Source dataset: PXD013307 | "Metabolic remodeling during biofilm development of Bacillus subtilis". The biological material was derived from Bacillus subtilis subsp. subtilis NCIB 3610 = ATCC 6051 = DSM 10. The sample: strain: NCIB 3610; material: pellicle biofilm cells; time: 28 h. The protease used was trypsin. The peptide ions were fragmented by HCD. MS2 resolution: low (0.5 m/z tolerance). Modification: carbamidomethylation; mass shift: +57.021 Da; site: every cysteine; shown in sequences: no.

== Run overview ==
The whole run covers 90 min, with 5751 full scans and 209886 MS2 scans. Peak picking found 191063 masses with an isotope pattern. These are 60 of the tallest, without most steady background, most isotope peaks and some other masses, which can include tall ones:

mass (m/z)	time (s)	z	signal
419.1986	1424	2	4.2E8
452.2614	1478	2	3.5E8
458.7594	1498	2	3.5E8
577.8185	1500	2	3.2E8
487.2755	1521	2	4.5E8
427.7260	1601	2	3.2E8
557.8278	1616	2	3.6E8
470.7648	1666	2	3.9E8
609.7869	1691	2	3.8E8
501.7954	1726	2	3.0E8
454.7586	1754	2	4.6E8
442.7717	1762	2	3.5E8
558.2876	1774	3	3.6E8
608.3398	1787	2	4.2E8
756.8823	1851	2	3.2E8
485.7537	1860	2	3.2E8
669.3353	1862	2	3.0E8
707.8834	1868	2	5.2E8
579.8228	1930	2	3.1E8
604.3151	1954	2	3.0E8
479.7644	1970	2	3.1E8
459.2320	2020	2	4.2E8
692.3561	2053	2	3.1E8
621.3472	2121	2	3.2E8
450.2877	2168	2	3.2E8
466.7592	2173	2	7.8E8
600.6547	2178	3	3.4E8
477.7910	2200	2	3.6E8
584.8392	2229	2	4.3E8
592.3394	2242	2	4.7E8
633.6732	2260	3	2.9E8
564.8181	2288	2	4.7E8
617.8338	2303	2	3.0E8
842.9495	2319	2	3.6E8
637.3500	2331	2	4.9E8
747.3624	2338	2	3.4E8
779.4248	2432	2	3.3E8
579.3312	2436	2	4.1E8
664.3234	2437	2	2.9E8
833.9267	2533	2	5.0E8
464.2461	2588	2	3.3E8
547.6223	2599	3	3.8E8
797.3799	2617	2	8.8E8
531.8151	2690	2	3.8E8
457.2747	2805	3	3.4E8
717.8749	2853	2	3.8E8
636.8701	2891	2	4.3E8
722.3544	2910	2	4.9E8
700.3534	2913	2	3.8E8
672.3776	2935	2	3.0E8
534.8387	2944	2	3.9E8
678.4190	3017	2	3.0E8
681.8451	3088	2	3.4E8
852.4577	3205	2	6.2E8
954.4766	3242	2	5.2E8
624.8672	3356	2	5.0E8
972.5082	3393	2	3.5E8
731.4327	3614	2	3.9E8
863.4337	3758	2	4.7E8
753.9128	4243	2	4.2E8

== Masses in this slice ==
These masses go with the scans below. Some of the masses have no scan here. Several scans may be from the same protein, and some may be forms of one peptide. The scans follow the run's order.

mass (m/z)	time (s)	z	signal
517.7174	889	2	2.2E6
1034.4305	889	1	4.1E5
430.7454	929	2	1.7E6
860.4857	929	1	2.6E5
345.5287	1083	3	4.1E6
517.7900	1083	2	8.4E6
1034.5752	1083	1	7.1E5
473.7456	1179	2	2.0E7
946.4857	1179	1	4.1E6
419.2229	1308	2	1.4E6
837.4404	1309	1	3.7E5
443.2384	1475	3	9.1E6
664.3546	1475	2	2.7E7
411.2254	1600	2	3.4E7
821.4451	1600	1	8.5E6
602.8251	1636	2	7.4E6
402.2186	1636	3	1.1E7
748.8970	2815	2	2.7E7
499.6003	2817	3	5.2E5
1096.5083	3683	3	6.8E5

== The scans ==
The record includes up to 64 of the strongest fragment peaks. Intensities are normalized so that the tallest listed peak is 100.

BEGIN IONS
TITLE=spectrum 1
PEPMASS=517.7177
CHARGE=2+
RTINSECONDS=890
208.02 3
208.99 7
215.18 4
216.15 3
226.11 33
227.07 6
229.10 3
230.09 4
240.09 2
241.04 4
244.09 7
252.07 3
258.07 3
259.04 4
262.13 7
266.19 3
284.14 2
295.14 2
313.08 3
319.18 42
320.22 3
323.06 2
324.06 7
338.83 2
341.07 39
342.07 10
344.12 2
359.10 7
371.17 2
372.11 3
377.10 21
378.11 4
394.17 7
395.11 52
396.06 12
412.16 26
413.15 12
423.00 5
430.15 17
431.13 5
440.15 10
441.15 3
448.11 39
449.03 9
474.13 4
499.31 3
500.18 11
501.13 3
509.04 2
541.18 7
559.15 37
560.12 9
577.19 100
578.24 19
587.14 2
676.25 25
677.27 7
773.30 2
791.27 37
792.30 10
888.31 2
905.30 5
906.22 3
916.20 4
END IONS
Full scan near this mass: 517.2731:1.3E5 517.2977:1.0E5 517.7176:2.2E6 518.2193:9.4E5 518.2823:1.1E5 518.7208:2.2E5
Ranking:
* ENDVEEGDK 99%
Protein: Iron uptake system component EfeM (efeM, P39596)
What each peak is: 226.11 [b2-H2O]; 262.13 [y2]; 319.18 [y3]; 341.07 [b3-H2O]; 359.10 [b3]; 430.15 [y4-H2O or a4]; 440.15 [b4-H2O]; 448.11 [y4]; 449.03 [y4 M+1]; 577.19 [y5]; 578.24 [y5 M+1]; 587.14 [b5]; 676.25 [y6]; 677.27 [y6 M+1]; 791.27 [y7]; 792.30 [y7 M+1]; 905.30 [y8]; 906.22 [y8 M+1]

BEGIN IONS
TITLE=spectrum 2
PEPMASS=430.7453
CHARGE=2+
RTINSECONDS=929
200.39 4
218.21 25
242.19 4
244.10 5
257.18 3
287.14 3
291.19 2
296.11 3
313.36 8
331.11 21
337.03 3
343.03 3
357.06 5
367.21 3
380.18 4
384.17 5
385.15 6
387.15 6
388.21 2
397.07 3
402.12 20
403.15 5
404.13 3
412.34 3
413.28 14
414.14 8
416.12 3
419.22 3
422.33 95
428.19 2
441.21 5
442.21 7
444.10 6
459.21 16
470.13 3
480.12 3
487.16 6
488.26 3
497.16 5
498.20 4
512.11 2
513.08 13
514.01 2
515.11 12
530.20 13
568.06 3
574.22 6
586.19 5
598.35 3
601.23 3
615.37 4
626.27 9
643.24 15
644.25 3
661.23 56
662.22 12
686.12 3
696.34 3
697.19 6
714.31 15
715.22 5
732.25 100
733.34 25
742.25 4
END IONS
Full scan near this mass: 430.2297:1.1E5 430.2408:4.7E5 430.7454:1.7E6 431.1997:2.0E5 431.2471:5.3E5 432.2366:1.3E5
Ranking:
* KASDQLAK 99%
Protein: Iron uptake system component EfeM (efeM, P39596)
What each peak is: 218.21 [y2]; 287.14 [b3]; 331.11 [y3]; 384.17 [b4-H2O]; 385.15 [b4-NH3]; 402.12 [b4]; 403.15 [b4 M+1]; 442.21 [y4-NH3]; 459.21 [y4]; 513.08 [b5-NH3]; 514.01 [b5-NH3 M+1]; 530.20 [b5]; 574.22 [y5]; 626.27 [b6-NH3]; 643.24 [b6]; 661.23 [y6]; 662.22 [y6 M+1]; 696.34 [b7-H2O]; 714.31 [b7]; 732.25 [y7]; 733.34 [y7 M+1]

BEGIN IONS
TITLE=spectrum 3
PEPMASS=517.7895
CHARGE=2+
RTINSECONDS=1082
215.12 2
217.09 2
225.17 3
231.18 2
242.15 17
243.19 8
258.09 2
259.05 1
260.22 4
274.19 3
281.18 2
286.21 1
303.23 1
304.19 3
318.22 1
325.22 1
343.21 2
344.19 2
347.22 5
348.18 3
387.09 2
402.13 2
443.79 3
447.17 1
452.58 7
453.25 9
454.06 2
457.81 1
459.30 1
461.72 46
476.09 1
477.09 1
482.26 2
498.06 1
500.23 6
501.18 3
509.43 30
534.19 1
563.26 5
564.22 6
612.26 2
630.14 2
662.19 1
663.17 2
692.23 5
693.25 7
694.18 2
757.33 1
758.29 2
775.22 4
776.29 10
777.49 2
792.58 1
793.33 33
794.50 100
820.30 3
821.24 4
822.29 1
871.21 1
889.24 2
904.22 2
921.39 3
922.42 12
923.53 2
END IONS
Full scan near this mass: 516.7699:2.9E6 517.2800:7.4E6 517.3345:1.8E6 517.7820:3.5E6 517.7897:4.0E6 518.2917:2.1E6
Ranking:
* IKTESESLK 99%
Protein: Iron uptake system component EfeM (efeM, P39596)
What each peak is: 225.17 [b2-NH3]; 242.15 [b2]; 260.22 [y2]; 343.21 [b3]; 347.22 [y3]; 461.72 [y8 2+]; 563.26 [y5]; 692.23 [y6]; 758.29 [b7-NH3]; 776.29 [y7-NH3]; 777.49 [y7-NH3 M+1]; 793.33 [y7]; 921.39 [y8]

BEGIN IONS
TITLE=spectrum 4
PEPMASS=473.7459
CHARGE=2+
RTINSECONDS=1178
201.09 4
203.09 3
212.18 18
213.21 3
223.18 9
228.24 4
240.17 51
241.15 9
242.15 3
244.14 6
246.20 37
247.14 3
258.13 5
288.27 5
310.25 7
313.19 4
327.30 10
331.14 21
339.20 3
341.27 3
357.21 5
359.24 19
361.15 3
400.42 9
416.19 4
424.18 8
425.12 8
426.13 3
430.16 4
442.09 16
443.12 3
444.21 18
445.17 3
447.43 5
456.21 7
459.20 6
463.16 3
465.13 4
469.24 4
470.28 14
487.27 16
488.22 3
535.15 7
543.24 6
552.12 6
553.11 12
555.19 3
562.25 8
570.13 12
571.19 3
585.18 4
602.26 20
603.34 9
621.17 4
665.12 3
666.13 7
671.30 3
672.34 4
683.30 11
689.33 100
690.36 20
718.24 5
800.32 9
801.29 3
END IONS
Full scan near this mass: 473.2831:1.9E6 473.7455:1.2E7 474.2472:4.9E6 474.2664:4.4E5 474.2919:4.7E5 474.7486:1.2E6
Ranking:
* EQSDQLVK 99%
Protein: Iron uptake system component EfeM (efeM, P39596)
What each peak is: 240.17 [b2-H2O]; 246.20 [y2]; 258.13 [b2]; 341.27 [y3-H2O]; 359.24 [y3]; 442.09 [b4-H2O]; 470.28 [y4-NH3]; 487.27 [y4]; 488.22 [y4 M+1]; 570.13 [b5-H2O]; 602.26 [y5]; 603.34 [y5 M+1]; 671.30 [y6-H2O]; 672.34 [y6-NH3]; 683.30 [b6-H2O]; 689.33 [y6]; 690.36 [y6 M+1]; 800.32 [b7]; 801.29 [b7 M+1]

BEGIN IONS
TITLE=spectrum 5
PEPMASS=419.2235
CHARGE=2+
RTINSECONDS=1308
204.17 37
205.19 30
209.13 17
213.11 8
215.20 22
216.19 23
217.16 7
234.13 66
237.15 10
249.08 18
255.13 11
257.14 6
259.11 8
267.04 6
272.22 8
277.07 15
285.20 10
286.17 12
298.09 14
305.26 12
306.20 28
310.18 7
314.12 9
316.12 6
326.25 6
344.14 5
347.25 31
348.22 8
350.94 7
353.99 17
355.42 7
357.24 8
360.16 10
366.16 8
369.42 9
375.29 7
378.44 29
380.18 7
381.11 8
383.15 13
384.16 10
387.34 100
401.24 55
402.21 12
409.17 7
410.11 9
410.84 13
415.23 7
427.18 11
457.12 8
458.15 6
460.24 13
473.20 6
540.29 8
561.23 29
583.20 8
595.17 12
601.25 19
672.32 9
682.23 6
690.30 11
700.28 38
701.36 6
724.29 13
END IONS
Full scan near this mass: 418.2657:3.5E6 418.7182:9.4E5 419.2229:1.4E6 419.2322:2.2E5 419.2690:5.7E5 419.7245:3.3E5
Ranking:
* M(ox)ETIISK 99%
Protein: Iron uptake system component EfeM (efeM, P39596)
What each peak is: 234.13 [y2]; 249.08 [a2]; 259.11 [b2-H2O]; 277.07 [b2]; 347.25 [y3]; 360.16 [b3-H2O]; 410.11 [precursor-H2O 2+]; 460.24 [y4]; 473.20 [b4-H2O]; 561.23 [y5]; 690.30 [y6]

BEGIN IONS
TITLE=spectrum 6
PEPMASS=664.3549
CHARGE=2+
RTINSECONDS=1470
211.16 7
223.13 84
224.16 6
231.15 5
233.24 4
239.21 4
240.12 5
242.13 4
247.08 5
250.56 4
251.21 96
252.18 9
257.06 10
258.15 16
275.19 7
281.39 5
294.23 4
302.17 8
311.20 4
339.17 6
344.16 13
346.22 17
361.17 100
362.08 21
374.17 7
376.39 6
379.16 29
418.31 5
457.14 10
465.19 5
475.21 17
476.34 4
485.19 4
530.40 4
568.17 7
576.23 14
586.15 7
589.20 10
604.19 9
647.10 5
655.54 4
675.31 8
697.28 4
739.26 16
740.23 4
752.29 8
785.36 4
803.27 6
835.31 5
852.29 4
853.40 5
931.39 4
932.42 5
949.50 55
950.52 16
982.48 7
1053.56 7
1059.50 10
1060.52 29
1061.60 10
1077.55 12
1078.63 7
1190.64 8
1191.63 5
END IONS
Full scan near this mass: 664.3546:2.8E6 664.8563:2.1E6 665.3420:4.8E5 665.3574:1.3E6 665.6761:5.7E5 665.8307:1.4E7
Ranking:
* HLQPIYTEAQK 99%
Protein: Iron uptake system component EfeM (efeM, P39596)
What each peak is: 223.13 [a2]; 233.24 [b2-H2O]; 251.21 [b2]; 257.06 [y2-H2O]; 258.15 [y2-NH3]; 275.19 [y2]; 346.22 [y3]; 361.17 [b3-H2O]; 379.16 [b3]; 457.14 [y4-H2O]; 475.21 [y4]; 576.23 [y5]; 589.20 [b5]; 739.26 [y6]; 740.23 [y6 M+1]; 752.29 [b6]; 853.40 [b7]; 931.39 [y8-H2O]; 932.42 [y8-NH3]; 949.50 [y8]; 950.52 [y8 M+1]; 982.48 [b8]; 1053.56 [b9]; 1059.50 [y9-H2O]; 1060.52 [y9-NH3]; 1061.60 [y9-NH3 M+1]; 1077.55 [y9]; 1078.63 [y9 M+1]; 1190.64 [y10]; 1191.63 [y10 M+1]

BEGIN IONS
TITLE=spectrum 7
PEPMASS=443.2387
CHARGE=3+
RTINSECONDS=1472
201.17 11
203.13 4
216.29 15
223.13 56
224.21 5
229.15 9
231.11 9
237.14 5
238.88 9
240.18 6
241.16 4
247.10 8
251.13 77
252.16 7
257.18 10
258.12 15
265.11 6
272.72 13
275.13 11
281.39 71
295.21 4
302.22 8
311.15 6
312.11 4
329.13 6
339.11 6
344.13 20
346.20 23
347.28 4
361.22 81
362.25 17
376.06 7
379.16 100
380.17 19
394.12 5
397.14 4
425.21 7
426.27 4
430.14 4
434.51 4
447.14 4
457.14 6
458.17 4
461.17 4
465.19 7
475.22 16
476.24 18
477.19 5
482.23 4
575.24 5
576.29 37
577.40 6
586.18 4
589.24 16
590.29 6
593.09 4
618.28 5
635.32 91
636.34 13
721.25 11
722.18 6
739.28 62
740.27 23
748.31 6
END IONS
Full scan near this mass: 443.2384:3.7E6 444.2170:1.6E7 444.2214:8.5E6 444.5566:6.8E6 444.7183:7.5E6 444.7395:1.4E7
The same neutral mass as scan 6, in a different charge state and at about the same time. Recurring here: that scan's b2, b3, b5, y2, y3, y4, y5 and y6.
Ranking:
* HLQPIYTEAQK 99%
Protein: Iron uptake system component EfeM (efeM, P39596)
What each peak is: 223.13 [a2]; 238.88 [b4 2+]; 251.13 [b2]; 257.18 [y2-H2O]; 258.12 [y2-NH3]; 275.13 [y2]; 295.21 [b5 2+]; 329.13 [y3-NH3]; 346.20 [y3]; 361.22 [b3-H2O or y6-H2O 2+]; 379.16 [b3]; 380.17 [b3 M+1]; 475.22 [y4]; 476.24 [b4]; 477.19 [b4 M+1]; 576.29 [y5]; 577.40 [y5 M+1]; 589.24 [b5]; 590.29 [b5 M+1]; 739.28 [y6]; 740.27 [y6 M+1]

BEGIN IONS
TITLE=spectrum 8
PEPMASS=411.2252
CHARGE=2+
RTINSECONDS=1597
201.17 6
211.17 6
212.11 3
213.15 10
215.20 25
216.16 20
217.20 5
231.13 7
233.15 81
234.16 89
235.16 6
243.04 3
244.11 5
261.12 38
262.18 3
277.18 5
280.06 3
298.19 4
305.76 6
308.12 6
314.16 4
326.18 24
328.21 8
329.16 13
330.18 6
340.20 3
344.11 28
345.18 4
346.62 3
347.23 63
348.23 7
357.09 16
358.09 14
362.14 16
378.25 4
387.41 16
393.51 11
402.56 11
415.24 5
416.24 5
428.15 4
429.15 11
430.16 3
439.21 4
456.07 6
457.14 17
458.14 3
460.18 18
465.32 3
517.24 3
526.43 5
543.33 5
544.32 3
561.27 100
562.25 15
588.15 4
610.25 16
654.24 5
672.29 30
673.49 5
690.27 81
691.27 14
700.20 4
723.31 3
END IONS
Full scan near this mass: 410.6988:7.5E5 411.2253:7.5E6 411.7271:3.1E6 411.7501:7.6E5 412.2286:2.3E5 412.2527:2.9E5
Against scan 5, this peptide measures about 16.00 Da lighter. Recurring here: that scan's y2, y3, y4, y5 and y6. Moved by the same mass: that scan's b2 to 261.12.
Ranking:
* METIISK 99%
Protein: Iron uptake system component EfeM (efeM, P39596)
What each peak is: 233.15 [a2]; 234.16 [y2]; 243.04 [b2-H2O]; 261.12 [b2]; 329.16 [y3-H2O]; 344.11 [b3-H2O]; 347.23 [y3]; 362.14 [b3]; 457.14 [b4-H2O]; 458.14 [b4-H2O M+1]; 460.18 [y4]; 543.33 [y5-H2O]; 561.27 [y5]; 562.25 [y5 M+1]; 690.27 [y6]; 691.27 [y6 M+1]

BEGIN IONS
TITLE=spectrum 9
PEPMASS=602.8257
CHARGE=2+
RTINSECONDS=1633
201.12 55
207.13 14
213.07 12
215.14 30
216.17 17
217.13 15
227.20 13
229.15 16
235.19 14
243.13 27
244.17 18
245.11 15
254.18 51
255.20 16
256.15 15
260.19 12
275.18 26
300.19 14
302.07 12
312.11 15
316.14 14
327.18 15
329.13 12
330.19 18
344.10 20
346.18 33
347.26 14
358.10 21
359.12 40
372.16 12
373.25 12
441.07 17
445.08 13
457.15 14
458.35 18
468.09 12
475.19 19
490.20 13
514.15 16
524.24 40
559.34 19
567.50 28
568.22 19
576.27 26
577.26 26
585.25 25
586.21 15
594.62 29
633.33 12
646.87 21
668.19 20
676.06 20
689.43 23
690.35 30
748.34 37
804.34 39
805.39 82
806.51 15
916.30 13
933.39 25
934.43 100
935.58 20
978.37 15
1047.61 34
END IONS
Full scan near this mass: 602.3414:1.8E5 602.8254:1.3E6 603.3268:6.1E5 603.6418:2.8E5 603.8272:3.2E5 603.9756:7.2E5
Ranking:
* ASLEDLTEAKK 99%
Protein: Iron uptake system component EfeM (efeM, P39596)
What each peak is: 254.18 [b3-H2O]; 275.18 [y2]; 329.13 [y3-NH3]; 346.18 [y3]; 373.25 [a4]; 475.19 [y4]; 524.24 [y9 2+]; 576.27 [y5]; 689.43 [y6]; 804.34 [y7]; 933.39 [y8]

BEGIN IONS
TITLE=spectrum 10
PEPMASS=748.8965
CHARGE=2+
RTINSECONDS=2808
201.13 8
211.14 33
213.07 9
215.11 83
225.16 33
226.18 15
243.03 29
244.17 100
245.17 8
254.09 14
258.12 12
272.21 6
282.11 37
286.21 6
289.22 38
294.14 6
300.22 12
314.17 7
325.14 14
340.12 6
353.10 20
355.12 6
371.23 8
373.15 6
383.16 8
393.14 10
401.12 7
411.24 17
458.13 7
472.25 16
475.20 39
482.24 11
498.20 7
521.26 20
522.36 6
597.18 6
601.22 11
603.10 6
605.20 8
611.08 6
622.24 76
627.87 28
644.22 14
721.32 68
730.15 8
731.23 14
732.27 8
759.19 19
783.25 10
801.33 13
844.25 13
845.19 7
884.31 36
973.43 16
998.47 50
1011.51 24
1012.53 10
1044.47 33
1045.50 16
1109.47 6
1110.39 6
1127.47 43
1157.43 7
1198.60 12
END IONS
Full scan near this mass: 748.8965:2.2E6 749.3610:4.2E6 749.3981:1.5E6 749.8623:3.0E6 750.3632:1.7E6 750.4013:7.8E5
Ranking:
* IEPIAESLGDLDPK 99%
Protein: Iron uptake system component EfeM (efeM, P39596)
What each peak is: 215.11 [a2]; 225.16 [b2-H2O]; 243.03 [b2]; 244.17 [y2]; 340.12 [b3]; 472.25 [y4]; 627.87 [y12 2+]; 644.22 [y6]; 844.25 [y8]; 845.19 [y8 M+1]; 973.43 [y9]; 1044.47 [y10]; 1045.50 [y10 M+1]; 1157.43 [y11]

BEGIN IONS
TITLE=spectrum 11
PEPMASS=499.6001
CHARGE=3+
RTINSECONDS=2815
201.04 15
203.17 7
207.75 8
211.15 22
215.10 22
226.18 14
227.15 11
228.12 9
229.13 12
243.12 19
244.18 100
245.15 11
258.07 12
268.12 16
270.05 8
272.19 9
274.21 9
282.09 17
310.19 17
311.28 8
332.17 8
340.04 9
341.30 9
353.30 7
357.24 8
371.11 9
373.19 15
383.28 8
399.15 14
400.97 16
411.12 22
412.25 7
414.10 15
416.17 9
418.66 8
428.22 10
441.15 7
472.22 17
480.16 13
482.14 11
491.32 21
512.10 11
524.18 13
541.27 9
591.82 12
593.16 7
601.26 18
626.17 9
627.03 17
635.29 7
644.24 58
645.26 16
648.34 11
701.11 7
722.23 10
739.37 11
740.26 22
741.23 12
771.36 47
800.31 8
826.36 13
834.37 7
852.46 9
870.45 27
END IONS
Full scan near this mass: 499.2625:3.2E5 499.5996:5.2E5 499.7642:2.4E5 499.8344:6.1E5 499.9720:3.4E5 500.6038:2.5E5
The same neutral mass as scan 10, at another charge and at about the same time. The peaks in common include that scan's b2, b3, y2, y4 and y6.
Ranking:
* IEPIAESLGDLDPK 99%
Protein: Iron uptake system component EfeM (efeM, P39596)
What each peak is: 215.10 [a2]; 243.12 [b2]; 244.18 [y2]; 340.04 [b3]; 472.22 [y4]; 524.18 [b5]; 635.29 [b6-H2O]; 644.24 [y6]; 645.26 [y6 M+1]; 740.26 [b7]; 741.23 [b7 M+1]

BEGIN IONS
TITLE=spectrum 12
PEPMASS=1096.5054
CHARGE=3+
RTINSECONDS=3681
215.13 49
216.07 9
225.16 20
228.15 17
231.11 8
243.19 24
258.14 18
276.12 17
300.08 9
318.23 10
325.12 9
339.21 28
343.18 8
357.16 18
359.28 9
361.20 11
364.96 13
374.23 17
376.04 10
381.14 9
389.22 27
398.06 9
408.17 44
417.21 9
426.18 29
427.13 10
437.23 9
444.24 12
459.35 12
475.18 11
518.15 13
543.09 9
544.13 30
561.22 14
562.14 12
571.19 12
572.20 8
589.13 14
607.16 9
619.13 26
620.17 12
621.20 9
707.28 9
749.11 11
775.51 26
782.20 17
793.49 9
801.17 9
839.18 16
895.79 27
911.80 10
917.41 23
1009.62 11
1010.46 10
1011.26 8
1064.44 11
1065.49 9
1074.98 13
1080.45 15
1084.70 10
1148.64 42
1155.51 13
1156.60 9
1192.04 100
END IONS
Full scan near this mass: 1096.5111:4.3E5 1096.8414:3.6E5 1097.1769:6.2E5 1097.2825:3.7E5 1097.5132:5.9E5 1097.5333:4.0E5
Ranking:
* ELNSYWLSFENDIRSDYPFEYTEIEK 99%
Protein: Iron uptake system component EfeM (efeM, P39596)
What each peak is: 215.13 [a2]; 243.19 [b2]; 258.14 [y2-H2O]; 276.12 [y2]; 357.16 [b3]; 389.22 [y3]; 426.18 [b4-H2O]; 444.24 [b4]; 518.15 [y4]; 607.16 [b5]; 839.18 [y13 2+]; 1074.98 [y17 2+]; 1155.51 [y9]; 1156.60 [y9 M+1]; 1192.04 [y19 2+]

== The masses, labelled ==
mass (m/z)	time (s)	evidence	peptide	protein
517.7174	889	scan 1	ENDVEEGDK	efeM
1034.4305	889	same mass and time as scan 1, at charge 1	ENDVEEGDK	efeM
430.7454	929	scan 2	KASDQLAK	efeM
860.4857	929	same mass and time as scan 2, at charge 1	KASDQLAK	efeM
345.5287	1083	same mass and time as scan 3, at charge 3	IKTESESLK	efeM
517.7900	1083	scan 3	IKTESESLK	efeM
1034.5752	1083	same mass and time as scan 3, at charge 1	IKTESESLK	efeM
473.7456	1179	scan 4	EQSDQLVK	efeM
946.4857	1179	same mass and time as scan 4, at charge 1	EQSDQLVK	efeM
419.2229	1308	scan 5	M(ox)ETIISK	efeM
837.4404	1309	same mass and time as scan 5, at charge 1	M(ox)ETIISK	efeM
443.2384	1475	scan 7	HLQPIYTEAQK	efeM
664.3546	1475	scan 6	HLQPIYTEAQK	efeM
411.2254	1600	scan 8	METIISK	efeM
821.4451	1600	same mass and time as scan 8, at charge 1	METIISK	efeM
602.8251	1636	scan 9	ASLEDLTEAKK	efeM
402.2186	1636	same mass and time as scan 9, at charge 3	ASLEDLTEAKK	efeM
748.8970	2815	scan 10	IEPIAESLGDLDPK	efeM
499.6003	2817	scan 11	IEPIAESLGDLDPK	efeM
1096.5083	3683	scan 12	ELNSYWLSFENDIRSDYPFEYTEIEK	efeM

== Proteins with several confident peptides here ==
- Scans 1, 2, 3, 4, 5, 6, 7, 8, 9, 10, 11 and 12: 9 peptides of Iron uptake system component EfeM (efeM, P39596). These scans cover residues 50-56, 75-111, 119-138, 142-149, 160-167, 198-211 and 216-224 of its 385 residues.